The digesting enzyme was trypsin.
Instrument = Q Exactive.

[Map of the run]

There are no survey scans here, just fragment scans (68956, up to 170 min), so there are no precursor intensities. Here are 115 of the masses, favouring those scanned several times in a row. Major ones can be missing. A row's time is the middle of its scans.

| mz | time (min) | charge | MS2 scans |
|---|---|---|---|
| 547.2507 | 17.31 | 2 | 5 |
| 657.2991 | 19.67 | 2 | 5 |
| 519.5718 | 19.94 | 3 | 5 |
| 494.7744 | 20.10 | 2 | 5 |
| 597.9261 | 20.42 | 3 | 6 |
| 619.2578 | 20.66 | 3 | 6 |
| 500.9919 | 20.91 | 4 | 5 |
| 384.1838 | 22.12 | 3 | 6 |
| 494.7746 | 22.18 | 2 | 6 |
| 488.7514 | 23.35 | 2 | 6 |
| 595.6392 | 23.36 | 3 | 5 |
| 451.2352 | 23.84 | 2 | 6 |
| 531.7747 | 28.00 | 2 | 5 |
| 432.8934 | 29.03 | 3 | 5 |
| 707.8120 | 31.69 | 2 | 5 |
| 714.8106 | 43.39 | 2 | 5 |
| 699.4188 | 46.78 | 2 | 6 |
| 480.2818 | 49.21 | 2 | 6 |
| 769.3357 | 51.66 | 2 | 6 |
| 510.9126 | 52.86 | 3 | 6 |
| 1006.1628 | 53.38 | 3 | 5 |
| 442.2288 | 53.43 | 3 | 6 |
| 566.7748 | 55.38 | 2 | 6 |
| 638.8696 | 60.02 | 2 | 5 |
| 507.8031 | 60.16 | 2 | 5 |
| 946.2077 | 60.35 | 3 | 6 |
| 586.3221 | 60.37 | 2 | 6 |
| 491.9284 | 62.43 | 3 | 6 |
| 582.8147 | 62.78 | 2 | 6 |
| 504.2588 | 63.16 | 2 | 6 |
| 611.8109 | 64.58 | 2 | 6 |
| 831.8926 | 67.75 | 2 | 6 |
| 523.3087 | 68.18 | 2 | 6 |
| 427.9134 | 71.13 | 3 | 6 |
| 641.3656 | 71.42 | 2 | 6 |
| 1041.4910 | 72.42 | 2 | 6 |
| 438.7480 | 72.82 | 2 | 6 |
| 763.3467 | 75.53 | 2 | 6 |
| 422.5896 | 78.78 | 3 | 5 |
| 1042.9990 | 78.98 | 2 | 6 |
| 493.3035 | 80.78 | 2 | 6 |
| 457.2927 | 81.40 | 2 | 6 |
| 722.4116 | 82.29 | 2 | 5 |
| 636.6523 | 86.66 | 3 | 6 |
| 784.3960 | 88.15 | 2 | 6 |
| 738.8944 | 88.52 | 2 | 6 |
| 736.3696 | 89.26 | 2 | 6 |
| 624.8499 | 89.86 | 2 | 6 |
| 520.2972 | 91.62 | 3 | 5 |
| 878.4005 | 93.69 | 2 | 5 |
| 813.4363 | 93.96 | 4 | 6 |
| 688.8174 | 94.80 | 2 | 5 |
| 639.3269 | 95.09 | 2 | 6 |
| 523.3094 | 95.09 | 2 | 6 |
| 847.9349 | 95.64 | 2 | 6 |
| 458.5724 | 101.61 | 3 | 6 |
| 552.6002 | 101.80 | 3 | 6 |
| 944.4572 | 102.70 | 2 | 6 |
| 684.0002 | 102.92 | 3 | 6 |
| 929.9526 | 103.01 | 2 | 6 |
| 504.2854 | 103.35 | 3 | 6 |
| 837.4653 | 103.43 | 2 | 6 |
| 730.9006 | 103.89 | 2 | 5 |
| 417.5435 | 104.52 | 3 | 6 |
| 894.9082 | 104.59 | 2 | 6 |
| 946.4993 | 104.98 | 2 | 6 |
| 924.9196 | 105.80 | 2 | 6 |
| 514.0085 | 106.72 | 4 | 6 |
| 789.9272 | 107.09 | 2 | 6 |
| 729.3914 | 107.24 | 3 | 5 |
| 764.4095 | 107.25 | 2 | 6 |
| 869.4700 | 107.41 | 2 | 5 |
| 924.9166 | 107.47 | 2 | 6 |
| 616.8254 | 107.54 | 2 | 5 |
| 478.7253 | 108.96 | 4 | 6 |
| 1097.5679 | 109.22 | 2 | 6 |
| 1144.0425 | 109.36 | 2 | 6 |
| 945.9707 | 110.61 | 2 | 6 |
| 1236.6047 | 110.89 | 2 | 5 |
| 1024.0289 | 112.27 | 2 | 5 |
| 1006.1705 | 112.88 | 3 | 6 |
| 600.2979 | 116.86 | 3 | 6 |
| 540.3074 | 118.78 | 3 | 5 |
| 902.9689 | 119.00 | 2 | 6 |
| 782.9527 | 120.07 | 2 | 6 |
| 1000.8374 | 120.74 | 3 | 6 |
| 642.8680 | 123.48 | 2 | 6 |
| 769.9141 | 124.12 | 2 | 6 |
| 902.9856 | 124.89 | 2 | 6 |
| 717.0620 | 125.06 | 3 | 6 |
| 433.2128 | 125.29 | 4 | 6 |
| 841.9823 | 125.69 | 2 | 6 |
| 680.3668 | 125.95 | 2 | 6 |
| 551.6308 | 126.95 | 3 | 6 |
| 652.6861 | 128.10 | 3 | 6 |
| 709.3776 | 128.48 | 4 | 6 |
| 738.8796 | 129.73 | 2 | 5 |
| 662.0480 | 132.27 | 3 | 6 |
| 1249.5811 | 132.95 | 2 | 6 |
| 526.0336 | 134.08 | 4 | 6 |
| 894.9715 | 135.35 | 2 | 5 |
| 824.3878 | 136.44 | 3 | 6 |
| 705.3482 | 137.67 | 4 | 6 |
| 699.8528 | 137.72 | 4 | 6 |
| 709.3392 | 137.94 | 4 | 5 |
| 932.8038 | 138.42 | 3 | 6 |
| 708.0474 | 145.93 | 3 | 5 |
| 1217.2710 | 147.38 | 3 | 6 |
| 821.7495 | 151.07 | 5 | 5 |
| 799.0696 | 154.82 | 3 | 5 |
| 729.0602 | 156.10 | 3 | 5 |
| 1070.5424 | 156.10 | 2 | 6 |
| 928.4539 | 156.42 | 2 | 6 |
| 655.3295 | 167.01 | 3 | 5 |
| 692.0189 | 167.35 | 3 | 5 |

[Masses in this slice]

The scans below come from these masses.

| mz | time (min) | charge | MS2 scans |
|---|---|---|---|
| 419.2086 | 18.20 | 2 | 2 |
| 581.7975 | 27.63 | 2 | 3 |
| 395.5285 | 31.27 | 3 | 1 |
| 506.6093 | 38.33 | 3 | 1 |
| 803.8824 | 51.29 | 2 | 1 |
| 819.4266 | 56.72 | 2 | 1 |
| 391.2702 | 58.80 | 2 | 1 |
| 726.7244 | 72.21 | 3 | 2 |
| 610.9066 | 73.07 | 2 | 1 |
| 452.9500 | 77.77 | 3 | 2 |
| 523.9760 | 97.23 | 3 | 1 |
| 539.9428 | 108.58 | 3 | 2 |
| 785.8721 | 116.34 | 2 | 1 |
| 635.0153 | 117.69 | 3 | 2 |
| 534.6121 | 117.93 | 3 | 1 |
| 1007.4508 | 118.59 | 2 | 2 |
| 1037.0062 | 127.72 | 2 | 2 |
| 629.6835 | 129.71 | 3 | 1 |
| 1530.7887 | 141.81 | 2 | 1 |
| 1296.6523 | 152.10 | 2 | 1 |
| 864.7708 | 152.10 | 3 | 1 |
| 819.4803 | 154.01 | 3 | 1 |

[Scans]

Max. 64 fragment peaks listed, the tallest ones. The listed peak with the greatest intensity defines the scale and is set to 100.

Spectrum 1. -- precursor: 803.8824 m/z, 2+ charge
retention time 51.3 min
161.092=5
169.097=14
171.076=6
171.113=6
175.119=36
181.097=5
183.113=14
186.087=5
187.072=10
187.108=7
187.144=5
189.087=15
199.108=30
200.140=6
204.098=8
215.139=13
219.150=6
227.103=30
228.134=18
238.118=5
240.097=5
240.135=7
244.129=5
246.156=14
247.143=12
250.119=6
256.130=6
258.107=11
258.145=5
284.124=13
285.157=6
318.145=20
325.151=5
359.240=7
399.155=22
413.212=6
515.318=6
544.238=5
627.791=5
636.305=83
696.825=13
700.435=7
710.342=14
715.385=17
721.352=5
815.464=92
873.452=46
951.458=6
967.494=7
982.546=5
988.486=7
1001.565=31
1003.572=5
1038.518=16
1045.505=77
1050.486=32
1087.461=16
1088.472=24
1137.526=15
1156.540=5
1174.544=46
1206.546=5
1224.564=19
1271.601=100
Annotated peaks: {"1271.601": "y12", "636.305": "y12²⁺", "1045.505": "y10", "873.452": "y8", "1174.544": "y11", "175.119": "y1", "199.108": "int(PE-CO)", "227.103": "int(PE)", "399.155": "int(PEGD)", "318.145": "b3-H2O", "715.385": "y6", "189.087": "b2", "246.156": "y2", "284.124": "int(PEG)", "187.072": "int(EG)", "988.486": "y9", "359.240": "y3", "171.076": "b2-H2O", "627.791": "y12-NH3²⁺", "161.092": "a2", "1156.540": "y11-H2O", "544.238": "b5-H2O"}
Potential peptides:
  TSFPEGDASNNQLAR (prob. 99%)

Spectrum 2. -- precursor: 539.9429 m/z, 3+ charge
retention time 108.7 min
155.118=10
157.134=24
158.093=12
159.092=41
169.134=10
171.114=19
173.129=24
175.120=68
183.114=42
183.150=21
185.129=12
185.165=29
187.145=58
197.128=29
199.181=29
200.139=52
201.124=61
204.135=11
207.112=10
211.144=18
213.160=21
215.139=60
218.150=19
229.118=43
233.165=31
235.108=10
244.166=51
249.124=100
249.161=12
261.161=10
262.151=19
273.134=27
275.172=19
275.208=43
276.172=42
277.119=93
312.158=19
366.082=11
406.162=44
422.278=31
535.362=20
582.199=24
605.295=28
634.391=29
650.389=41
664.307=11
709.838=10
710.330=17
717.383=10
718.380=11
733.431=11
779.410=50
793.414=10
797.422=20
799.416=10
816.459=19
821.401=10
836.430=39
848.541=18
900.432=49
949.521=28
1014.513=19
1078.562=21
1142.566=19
Annotated peaks: {"200.139": "b2", "779.410": "y6-H2O", "900.432": "y7", "406.162": "int(FEE)", "275.208": "y2", "183.114": "b2-NH3", "650.389": "y5", "836.430": "y7-CH4SO", "422.278": "y3", "949.521": "y8-CH4SO", "605.295": "b5", "1078.562": "y9-CH4SO", "535.362": "y4", "797.422": "y6", "1142.566": "y9", "718.380": "b6", "366.082": "int(CM(+15.99)D)", "733.431": "y6-CH4SO", "709.838": "y11²⁺"}
Potential peptides:
  AKFEELCM(+15.99)DLFKK (prob. 99%)

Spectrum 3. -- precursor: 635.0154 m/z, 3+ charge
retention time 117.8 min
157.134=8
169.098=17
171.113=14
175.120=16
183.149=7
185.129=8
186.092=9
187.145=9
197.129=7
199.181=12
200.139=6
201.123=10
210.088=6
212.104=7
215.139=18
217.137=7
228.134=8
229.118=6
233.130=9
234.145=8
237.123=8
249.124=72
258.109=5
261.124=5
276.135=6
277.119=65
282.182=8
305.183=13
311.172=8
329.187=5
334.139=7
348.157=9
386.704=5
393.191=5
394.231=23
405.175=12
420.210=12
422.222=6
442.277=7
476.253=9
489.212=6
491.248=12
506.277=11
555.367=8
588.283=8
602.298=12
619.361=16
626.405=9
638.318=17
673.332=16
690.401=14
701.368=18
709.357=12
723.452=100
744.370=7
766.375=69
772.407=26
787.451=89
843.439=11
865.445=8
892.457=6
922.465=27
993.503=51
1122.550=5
Annotated peaks: {"723.452": "y7-CH4SO", "787.451": "y7", "772.407": "b8", "394.231": "y7²⁺", "701.368": "b7", "175.120": "y1", "619.361": "y5", "690.401": "y6", "171.113": "b2", "506.277": "y4", "843.439": "b9", "626.405": "y6-CH4SO", "282.182": "int(PAL)", "588.283": "b6", "555.367": "y5-CH4SO", "442.277": "y4-CH4SO", "393.191": "y3"}
Potential peptides:
  VAVC(+57.02)SALAASSVPALLM(+15.99)AR (prob. 99%)

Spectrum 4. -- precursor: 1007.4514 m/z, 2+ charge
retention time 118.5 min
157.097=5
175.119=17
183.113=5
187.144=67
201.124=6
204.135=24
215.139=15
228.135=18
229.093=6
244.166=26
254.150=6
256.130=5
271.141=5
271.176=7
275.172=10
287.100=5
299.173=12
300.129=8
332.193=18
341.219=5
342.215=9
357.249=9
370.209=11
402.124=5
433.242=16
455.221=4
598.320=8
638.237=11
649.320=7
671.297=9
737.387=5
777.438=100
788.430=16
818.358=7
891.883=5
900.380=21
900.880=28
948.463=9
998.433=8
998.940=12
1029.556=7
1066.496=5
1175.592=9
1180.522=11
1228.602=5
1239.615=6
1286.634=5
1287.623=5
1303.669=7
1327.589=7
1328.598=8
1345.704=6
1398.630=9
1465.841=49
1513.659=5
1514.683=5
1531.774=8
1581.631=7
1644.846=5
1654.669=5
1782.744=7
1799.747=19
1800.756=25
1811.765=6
Annotated peaks: none made
Potential peptides: no reliable match

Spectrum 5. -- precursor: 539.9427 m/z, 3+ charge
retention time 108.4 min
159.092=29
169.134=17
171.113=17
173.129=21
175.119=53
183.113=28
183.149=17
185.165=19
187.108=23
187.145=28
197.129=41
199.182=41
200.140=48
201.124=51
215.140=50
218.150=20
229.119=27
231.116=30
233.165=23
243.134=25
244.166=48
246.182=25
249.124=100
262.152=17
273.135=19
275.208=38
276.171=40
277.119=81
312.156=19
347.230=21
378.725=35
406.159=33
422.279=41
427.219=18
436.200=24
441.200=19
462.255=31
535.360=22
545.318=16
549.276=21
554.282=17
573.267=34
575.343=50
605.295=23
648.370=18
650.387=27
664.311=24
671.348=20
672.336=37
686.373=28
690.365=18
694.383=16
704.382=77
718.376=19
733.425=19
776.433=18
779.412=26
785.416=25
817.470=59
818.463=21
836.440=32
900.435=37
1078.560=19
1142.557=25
Same precursor as scan 2 and at about the same time. Shared peaks include scan 2's b5, b6, y2, y3, y4, y5, y7 and y9.
Annotated peaks: {"200.140": "b2", "422.279": "y3", "275.208": "y2", "900.435": "y7", "836.440": "y7-CH4SO", "183.113": "b2-NH3", "650.387": "y5", "779.412": "y6-H2O", "1142.557": "y9", "605.295": "b5", "535.360": "y4", "1078.560": "y9-CH4SO", "718.376": "b6", "733.425": "y6-CH4SO"}
Potential peptides:
  AKFEELCM(+15.99)DLFKK (prob. 99%)

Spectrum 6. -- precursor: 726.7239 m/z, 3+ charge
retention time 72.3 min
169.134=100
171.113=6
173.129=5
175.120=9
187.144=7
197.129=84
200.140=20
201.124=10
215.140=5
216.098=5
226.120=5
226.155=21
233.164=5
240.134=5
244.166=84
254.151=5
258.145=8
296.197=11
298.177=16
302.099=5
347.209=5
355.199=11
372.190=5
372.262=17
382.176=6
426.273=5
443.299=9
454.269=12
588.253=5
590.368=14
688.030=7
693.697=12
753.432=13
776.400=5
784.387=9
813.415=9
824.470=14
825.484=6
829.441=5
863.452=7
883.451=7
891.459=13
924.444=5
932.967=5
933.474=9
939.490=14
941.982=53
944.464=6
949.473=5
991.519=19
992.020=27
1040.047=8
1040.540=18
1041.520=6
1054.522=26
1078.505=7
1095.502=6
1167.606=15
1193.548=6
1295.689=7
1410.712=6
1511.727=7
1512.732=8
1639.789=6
Annotated peaks: {"169.134": "a2", "197.129": "b2", "992.020": "y19²⁺ M+1", "991.519": "y19²⁺", "1040.540": "y20²⁺ M+1", "298.177": "int(PLS)", "891.459": "y17²⁺", "454.269": "b5", "693.697": "y20³⁺", "355.199": "int(PLSG)", "175.120": "y1", "258.145": "int(LSG)", "1040.047": "y20²⁺", "1078.505": "b11-NH3", "1095.502": "b11", "426.273": "a5", "372.190": "int(LSGN)", "240.134": "int(LSG-H2O)"}
Potential peptides:
  VPLSGNPDPMSILTDPAQVAR (prob. 15%)
  LARGQTGAQHFM(+15.99)RPHVSIR (prob. 10%)
More than one peptide fits the precursor and some of the fragments.

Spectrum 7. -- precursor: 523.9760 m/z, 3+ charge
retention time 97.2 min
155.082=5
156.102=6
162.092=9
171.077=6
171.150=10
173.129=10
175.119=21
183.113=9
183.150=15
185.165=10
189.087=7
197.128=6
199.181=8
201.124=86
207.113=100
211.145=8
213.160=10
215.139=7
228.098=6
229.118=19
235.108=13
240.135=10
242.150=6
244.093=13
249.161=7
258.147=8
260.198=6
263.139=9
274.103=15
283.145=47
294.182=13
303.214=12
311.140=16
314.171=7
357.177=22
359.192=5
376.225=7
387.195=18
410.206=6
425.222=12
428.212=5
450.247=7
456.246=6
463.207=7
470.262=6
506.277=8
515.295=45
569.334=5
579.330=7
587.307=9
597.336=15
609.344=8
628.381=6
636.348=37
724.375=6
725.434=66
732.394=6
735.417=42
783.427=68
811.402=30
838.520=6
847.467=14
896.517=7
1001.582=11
Annotated peaks: {"201.124": "a2", "725.434": "y6", "515.295": "y4", "357.177": "b3", "229.118": "b2", "303.214": "y2", "1001.582": "y8", "258.147": "y4²⁺", "579.330": "int(PLPDR)", "376.225": "int(LVY)", "838.520": "y7", "470.262": "b4", "732.394": "b6", "456.246": "int(DQLV)", "628.381": "y5", "569.334": "b5"}
Potential peptides:
  LDQLVYIPLPDRK (prob. 99%)

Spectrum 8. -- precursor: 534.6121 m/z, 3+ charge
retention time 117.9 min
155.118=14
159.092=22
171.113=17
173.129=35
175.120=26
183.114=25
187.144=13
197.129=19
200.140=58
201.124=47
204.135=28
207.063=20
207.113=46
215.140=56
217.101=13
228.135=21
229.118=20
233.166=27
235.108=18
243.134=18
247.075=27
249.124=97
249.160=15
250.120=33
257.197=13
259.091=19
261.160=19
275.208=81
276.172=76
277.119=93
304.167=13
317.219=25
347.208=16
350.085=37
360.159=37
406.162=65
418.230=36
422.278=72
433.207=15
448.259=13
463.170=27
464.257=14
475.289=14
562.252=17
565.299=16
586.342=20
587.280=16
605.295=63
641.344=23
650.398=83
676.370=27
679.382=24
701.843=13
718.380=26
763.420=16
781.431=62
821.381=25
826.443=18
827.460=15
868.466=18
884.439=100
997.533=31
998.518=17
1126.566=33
Against scan 5, the neutral mass is about 15.99 Da lighter. Shared peaks include scan 5's b2, b5, b6, y2 and y3. Shifted by that mass: scan 5's y7 to 884.439, y9 to 1126.566.
Annotated peaks: {"884.439": "y7", "275.208": "y2", "422.278": "y3", "406.162": "int(FEE)", "605.295": "b5", "781.431": "y6", "200.140": "b2", "350.085": "int(CMD)", "360.159": "int(MDL)", "1126.566": "y9", "997.533": "y8", "463.170": "int(LCMD)", "718.380": "b6", "821.381": "b7", "183.114": "b2-NH3", "763.420": "y6-H2O", "587.280": "b5-H2O", "347.208": "b3", "701.843": "y11²⁺", "257.197": "y2-H2O"}
Potential peptides:
  AKFEELCMDLFKK (prob. 99%)

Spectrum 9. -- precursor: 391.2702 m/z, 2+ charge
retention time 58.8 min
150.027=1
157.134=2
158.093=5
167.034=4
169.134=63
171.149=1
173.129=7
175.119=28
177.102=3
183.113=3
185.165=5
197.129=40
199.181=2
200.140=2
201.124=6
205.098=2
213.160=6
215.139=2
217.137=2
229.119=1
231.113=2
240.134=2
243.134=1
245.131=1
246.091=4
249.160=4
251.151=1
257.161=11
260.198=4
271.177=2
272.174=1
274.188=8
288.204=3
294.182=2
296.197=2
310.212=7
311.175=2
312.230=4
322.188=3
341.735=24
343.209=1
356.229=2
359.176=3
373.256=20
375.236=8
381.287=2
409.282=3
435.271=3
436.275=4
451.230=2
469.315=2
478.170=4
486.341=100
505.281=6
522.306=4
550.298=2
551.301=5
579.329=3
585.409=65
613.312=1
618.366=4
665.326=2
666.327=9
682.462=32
Annotated peaks: {"486.341": "y4", "585.409": "y5", "169.134": "a2", "197.129": "b2", "682.462": "y6", "175.119": "y1", "341.735": "y6²⁺", "373.256": "y3", "257.161": "y2-NH3", "274.188": "y2", "310.212": "int(PVL)", "213.160": "int(VL)", "185.165": "int(VL-CO)", "158.093": "y1-NH3", "312.230": "int(VLV)", "409.282": "b4", "296.197": "b3", "469.315": "y4-NH3", "356.229": "y3-NH3", "381.287": "a4"}
Potential peptides:
  VPVLVVR (prob. 99%)

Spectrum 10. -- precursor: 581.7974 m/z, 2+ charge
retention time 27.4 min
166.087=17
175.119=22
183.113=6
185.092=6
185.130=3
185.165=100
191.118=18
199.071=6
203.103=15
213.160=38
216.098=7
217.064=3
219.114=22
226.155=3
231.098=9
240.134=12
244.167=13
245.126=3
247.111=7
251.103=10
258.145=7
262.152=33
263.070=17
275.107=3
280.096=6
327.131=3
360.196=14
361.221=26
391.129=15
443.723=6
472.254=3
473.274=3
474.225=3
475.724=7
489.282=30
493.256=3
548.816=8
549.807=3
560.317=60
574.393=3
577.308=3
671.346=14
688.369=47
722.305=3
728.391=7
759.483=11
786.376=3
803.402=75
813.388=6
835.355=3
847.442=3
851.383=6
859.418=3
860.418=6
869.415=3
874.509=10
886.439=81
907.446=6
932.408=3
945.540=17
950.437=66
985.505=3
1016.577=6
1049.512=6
Annotated peaks: {"185.165": "a2", "886.439": "y8-CH4SO", "803.402": "y7", "950.437": "y8", "560.317": "y5", "688.369": "y6", "213.160": "b2", "262.152": "y2", "489.282": "y4", "361.221": "y3", "175.119": "y1", "263.070": "int(M(+15.99)D)", "391.129": "int(M(+15.99)DQ)", "671.346": "y6-NH3", "360.196": "b3", "475.724": "y8²⁺", "247.111": "int(VM(+15.99))", "443.723": "y8-CH4SO²⁺", "1049.512": "y9", "786.376": "y7-NH3", "472.254": "y4-NH3", "245.126": "y2-NH3", "985.505": "y9-CH4SO"}
Potential peptides:
  LVM(+15.99)DQAQVSR (prob. 90%)

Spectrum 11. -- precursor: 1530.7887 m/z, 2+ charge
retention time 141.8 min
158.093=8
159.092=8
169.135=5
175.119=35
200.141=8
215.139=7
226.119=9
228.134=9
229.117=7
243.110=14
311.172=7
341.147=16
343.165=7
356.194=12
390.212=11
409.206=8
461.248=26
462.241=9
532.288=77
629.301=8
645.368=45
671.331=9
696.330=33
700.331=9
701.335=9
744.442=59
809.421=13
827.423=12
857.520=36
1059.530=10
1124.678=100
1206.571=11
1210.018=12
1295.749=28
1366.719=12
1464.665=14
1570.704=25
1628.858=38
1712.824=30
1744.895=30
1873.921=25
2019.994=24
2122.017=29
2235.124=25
Annotated peaks: {"1124.678": "y11", "532.288": "y5", "744.442": "y7", "645.368": "y6", "1628.858": "y16", "857.520": "y8", "175.119": "y1", "696.330": "b6-H2O", "1295.749": "y13", "461.248": "y4", "1873.921": "y18-NH3", "2019.994": "y19", "341.147": "b3-H2O", "243.110": "int(NQ)", "809.421": "b7-H2O", "356.194": "int(LNQ)", "827.423": "b7", "390.212": "y3", "228.134": "int(LN)", "158.093": "y1-NH3", "200.141": "int(LN-CO)", "215.139": "int(TL)"}
Potential peptides:
  EQTLNQILTEM(+15.99)DGFEGNPGIIVIAATNR (prob. 90%)

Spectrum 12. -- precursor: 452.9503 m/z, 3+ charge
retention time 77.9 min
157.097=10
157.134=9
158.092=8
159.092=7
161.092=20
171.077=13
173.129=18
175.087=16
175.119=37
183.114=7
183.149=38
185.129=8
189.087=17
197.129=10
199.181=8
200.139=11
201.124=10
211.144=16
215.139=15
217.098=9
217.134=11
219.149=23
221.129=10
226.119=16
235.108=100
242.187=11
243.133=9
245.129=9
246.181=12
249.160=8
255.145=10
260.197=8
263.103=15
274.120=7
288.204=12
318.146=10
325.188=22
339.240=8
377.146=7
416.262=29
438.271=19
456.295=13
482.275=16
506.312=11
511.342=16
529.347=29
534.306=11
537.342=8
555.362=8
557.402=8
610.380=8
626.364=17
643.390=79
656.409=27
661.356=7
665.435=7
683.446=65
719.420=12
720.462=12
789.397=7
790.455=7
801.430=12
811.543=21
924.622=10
Annotated peaks: none made
Potential peptides: unknown

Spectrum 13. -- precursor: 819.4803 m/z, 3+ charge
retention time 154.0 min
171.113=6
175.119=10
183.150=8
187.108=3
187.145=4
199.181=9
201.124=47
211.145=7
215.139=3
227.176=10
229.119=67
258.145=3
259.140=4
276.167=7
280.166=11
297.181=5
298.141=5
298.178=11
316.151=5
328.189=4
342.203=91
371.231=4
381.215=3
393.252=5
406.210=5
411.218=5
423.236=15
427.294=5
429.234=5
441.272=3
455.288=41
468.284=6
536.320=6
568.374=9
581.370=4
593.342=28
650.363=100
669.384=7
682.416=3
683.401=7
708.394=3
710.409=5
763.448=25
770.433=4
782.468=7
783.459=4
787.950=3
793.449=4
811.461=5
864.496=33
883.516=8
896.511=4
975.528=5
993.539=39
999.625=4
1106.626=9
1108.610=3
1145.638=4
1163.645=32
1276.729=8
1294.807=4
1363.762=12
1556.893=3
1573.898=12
Annotated peaks: {"650.363": "y6", "342.203": "b3", "229.119": "b2", "201.124": "a2", "455.288": "b4", "993.539": "y9", "864.496": "y8", "1163.645": "y11", "593.342": "y5", "763.448": "y7", "423.236": "y3", "1573.898": "y15", "1363.762": "y13", "280.166": "int(VTP-H2O)", "298.178": "int(VTP)", "175.119": "y1", "227.176": "int(IL)", "199.181": "int(IL-CO)", "1106.626": "y10", "568.374": "b5", "183.150": "int(PL-CO)", "1276.729": "y12", "883.516": "b8", "276.167": "y2", "211.145": "int(PL)", "782.468": "b7", "683.401": "b6", "536.320": "y4", "171.113": "int(LG)", "468.284": "int(PLSLG)", "429.234": "int(LDVT)", "406.210": "y3-NH3", "427.294": "a4", "975.528": "y9-H2O", "298.141": "int(DVT-H2O)", "316.151": "int(DVT)", "581.370": "int(PLSLGI)", "328.189": "int(LDV)", "259.140": "y2-NH3", "1145.638": "y11-H2O", "371.231": "int(LSLG)", "187.145": "int(TL-CO)", "441.272": "int(LLDV)", "258.145": "int(SLG)", "215.139": "int(TL)"}
Potential peptides:
  DILLLDVTPLSLGIETLGGIFTR (prob. 99%)

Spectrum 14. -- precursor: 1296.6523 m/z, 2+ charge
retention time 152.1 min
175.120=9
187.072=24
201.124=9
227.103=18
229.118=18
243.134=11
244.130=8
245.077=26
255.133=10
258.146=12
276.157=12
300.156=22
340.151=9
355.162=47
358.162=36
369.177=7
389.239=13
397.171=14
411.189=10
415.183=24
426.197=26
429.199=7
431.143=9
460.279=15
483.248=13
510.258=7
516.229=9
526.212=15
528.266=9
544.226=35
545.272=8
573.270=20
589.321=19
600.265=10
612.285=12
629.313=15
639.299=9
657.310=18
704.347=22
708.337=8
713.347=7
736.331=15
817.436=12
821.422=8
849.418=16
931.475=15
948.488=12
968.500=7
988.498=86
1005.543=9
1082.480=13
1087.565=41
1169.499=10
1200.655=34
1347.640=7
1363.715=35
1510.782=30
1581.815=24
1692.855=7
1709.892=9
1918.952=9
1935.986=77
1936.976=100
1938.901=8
Annotated peaks: none made
Potential peptides: no confident match

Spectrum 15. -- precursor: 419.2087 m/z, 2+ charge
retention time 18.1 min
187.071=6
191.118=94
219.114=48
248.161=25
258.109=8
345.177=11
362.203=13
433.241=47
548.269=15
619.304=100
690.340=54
Annotated peaks: {"619.304": "y6", "191.118": "a2", "690.340": "y7", "219.114": "b2", "433.241": "y4", "248.161": "y2", "548.269": "y5", "362.203": "y3", "345.177": "y3-NH3", "258.109": "int(AAD)", "187.071": "int(AD)"}
Potential peptides:
  FAADANTK (prob. 98%)

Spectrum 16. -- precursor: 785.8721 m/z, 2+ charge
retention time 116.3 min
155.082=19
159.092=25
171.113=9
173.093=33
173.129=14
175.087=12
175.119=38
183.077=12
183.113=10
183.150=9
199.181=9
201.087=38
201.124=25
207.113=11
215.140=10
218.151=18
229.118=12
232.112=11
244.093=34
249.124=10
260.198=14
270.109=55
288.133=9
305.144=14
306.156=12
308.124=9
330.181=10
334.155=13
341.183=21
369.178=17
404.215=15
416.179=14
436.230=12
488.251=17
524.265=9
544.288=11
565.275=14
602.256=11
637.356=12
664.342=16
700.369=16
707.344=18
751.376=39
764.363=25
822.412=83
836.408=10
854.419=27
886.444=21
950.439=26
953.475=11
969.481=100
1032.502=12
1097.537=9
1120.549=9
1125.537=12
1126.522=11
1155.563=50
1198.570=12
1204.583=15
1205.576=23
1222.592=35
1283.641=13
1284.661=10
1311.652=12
Annotated peaks: {"969.481": "y8", "822.412": "y7", "270.109": "b3-H2O", "1155.563": "y9", "751.376": "y6", "175.119": "y1", "244.093": "int(DQ)", "173.093": "b2", "201.124": "int(VE-CO)", "159.092": "immonium W", "155.082": "b2-H2O", "664.342": "y5", "565.275": "y4", "416.179": "b4", "334.155": "int(WF)", "229.118": "int(VE)", "436.230": "y3", "602.256": "b5"}
Potential peptides:
  ATDQWFASVENFR (prob. 99%)

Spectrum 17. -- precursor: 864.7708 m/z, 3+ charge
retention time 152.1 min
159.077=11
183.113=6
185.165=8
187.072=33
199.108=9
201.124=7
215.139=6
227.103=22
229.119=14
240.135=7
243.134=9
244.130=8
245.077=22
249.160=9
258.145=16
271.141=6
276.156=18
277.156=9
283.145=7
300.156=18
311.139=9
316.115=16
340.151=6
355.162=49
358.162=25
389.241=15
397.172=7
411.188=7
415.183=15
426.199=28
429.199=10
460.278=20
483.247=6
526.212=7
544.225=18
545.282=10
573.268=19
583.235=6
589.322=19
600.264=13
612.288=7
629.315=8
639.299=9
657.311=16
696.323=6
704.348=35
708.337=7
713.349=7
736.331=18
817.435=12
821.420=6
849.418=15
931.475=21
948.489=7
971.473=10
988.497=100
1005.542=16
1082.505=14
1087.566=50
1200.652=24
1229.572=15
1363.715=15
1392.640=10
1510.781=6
Annotated peaks: none made
Potential peptides: no confident match

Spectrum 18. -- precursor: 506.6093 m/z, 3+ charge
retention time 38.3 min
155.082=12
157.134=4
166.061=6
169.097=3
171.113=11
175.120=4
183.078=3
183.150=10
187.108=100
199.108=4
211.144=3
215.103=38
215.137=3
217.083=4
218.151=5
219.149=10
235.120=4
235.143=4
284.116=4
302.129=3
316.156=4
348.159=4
Annotated peaks: none made
Potential peptides: unidentified

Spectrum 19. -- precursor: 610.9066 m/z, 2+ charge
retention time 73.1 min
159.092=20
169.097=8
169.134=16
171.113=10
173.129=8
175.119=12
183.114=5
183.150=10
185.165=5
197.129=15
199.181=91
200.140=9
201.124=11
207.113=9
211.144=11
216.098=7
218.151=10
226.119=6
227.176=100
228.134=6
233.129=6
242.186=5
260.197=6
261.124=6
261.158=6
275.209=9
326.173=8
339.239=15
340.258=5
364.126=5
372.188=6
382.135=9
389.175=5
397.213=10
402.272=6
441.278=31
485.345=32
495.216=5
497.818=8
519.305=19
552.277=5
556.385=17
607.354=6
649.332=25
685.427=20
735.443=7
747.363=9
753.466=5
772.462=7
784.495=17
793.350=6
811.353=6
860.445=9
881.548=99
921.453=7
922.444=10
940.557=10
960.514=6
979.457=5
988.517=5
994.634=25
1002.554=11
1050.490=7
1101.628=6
Annotated peaks: {"227.176": "b2", "881.548": "y8", "199.181": "a2", "485.345": "y4", "441.278": "y8²⁺", "994.634": "y9", "685.427": "y6", "784.495": "y7", "556.385": "y5", "169.134": "int(PV-CO)", "197.129": "int(PV)", "339.239": "int(PIK)", "211.144": "int(LP)", "183.150": "int(LP-CO)", "275.209": "y2", "497.818": "y9²⁺", "169.097": "int(AP)", "326.173": "int(PVE)", "340.258": "b3", "242.186": "int(IK)"}
Potential peptides:
  IILPVEAPIKK (prob. 99%)

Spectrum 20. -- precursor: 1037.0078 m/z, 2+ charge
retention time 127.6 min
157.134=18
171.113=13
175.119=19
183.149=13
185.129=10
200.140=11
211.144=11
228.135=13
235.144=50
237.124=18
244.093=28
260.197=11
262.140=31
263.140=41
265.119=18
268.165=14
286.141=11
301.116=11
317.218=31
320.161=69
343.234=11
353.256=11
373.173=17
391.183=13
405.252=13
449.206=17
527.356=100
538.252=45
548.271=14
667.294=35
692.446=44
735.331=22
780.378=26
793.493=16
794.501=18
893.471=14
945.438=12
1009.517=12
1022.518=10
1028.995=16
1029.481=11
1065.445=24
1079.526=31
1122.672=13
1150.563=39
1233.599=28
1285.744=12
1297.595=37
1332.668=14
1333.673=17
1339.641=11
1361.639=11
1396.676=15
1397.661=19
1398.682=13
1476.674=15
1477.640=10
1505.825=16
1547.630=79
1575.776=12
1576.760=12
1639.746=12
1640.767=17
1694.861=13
Annotated peaks: {"320.161": "b3", "235.144": "a2", "538.252": "y4", "263.140": "b2", "1150.563": "y10", "1297.595": "y11", "667.294": "y5", "262.140": "y2", "1079.526": "y9", "1233.599": "y11-CH4SO", "780.378": "y6", "449.206": "int(YGLD)", "1333.673": "y12-CH4SO M+1", "373.173": "y3-H2O", "1396.676": "y12", "893.471": "y7", "548.271": "b5", "1332.668": "y12-CH4SO", "391.183": "y3", "1639.746": "y14", "286.141": "int(GLD)"}
Potential peptides:
  VYGLDQVM(+15.99)AGELLEFEDK with an M+1 precursor (prob. 85%)

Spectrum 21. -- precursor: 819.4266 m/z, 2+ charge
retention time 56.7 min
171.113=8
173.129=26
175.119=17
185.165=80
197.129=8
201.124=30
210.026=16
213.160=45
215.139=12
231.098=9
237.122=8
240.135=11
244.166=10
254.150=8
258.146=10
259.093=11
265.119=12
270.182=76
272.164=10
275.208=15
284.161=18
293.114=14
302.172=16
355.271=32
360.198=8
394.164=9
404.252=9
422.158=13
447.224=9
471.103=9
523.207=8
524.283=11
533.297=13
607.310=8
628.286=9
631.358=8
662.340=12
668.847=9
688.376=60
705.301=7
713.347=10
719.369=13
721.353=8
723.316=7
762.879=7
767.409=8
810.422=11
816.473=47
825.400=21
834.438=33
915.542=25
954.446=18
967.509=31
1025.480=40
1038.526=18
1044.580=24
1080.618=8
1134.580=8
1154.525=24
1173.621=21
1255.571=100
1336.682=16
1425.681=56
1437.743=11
Annotated peaks: {"688.376": "y7", "816.473": "y8", "201.124": "b2", "173.129": "a2", "915.542": "y9", "1044.580": "y10", "1173.621": "y11", "284.161": "b3-H2O", "175.119": "y1", "302.172": "b3", "1336.682": "y12", "422.158": "int(YEQ(+0.98))", "719.369": "y13²⁺", "1437.743": "y13", "810.422": "prec-H2O²⁺", "668.847": "y12²⁺", "447.224": "b4-H2O", "394.164": "int(TYE)", "631.358": "y6", "523.207": "int(TYEQ(+0.98))", "360.198": "y3", "767.409": "y14-NH3²⁺", "705.301": "b6-H2O", "723.316": "b6"}
Potential peptides:
  SLTYEQ(+0.98)VKGTGLANR (prob. 99%)

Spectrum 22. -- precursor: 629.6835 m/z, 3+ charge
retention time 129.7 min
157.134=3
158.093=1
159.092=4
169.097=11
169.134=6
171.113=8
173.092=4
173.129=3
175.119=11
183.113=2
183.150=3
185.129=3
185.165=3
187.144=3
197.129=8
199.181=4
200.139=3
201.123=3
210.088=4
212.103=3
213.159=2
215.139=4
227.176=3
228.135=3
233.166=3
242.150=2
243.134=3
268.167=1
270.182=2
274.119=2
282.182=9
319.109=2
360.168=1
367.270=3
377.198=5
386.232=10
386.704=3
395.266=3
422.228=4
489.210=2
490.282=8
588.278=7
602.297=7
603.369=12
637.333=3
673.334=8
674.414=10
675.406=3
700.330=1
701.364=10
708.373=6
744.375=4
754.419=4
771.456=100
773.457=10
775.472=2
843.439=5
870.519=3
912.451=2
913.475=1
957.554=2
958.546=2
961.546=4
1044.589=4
Relative to scan 3, the neutral mass is about 16.00 Da lighter. Recurring here: that scan's b2, b6, b7, b9 and y1. Shifted by that mass, divided by the ion's charge: that scan's y3 to 377.198, y4 to 490.282, y5 to 603.369, y7 to 771.456, y7²⁺ to 386.232.
Annotated peaks: {"771.456": "y7", "603.369": "y5", "169.097": "int(PA)", "175.119": "y1", "701.364": "b7", "386.232": "y7²⁺", "282.182": "int(PAL)", "171.113": "b2", "490.282": "y4", "197.129": "int(VP)", "588.278": "b6", "169.134": "int(VP-CO)", "843.439": "b9", "377.198": "y3", "1044.589": "y10", "754.419": "y7-NH3", "199.181": "int(LL-CO)", "395.266": "int(PALL)", "227.176": "int(LL)", "870.519": "y8", "185.129": "int(AL)", "157.134": "int(AL-CO)", "957.554": "y9", "270.182": "b3", "912.451": "b10-H2O", "319.109": "int(C(+57.02)SA)", "158.093": "y1-NH3", "360.168": "y3-NH3", "268.167": "int(VPA)"}
Potential peptides:
  VAVC(+57.02)SALAASSVPALLMAR (prob. 99%)

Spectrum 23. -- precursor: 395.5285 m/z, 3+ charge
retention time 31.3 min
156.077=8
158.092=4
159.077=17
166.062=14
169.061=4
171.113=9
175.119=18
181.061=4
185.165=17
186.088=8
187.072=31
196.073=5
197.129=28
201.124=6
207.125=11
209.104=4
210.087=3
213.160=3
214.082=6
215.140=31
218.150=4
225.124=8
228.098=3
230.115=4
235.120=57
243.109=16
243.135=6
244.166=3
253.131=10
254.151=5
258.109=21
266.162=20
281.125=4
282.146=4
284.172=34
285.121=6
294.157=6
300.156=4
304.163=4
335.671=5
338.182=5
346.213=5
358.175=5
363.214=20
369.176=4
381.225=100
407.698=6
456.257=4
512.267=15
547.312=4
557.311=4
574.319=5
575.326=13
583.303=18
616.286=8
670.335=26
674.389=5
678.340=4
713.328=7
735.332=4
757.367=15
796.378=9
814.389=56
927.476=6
Annotated peaks: {"381.225": "y3", "814.389": "y8", "284.172": "y2", "670.335": "y6", "258.109": "b3", "266.162": "y2-H2O", "363.214": "y3-H2O", "583.303": "y5", "512.267": "y4", "757.367": "y7", "796.378": "y8-H2O", "407.698": "y8²⁺", "927.476": "y9", "335.671": "y6²⁺", "282.146": "int(GEI-H2O)", "300.156": "int(GEI)", "230.115": "a3"}
Potential peptides:
  AGEIGSSAMPHK (prob. 90%)

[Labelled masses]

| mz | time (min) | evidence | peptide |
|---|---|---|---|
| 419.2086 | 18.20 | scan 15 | FAADANTK |
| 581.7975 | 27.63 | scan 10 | LVM(+15.99)DQAQVSR |
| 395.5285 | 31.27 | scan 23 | AGEIGSSAMPHK |
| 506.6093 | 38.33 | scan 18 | unlabelled |
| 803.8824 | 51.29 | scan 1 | TSFPEGDASNNQLAR |
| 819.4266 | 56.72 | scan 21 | SLTYEQ(+0.98)VKGTGLANR |
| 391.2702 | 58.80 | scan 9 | VPVLVVR |
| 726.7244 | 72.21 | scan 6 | VPLSGNPDPMSILTDPAQVAR (only a guess) |
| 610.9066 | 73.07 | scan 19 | IILPVEAPIKK |
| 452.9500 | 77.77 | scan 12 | unlabelled |
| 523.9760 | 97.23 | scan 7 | LDQLVYIPLPDRK |
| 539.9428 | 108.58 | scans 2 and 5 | AKFEELCM(+15.99)DLFKK |
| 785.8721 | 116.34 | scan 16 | ATDQWFASVENFR |
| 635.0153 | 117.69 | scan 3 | VAVC(+57.02)SALAASSVPALLM(+15.99)AR |
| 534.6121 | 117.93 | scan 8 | AKFEELCMDLFKK |
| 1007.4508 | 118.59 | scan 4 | unlabelled |
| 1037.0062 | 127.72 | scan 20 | VYGLDQVM(+15.99)AGELLEFEDK with an M+1 precursor |
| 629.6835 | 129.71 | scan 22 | VAVC(+57.02)SALAASSVPALLMAR |
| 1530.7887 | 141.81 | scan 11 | EQTLNQILTEM(+15.99)DGFEGNPGIIVIAATNR |
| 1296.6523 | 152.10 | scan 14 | unlabelled |
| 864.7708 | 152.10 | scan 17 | unlabelled |
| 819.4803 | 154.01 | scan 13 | DILLLDVTPLSLGIETLGGIFTR |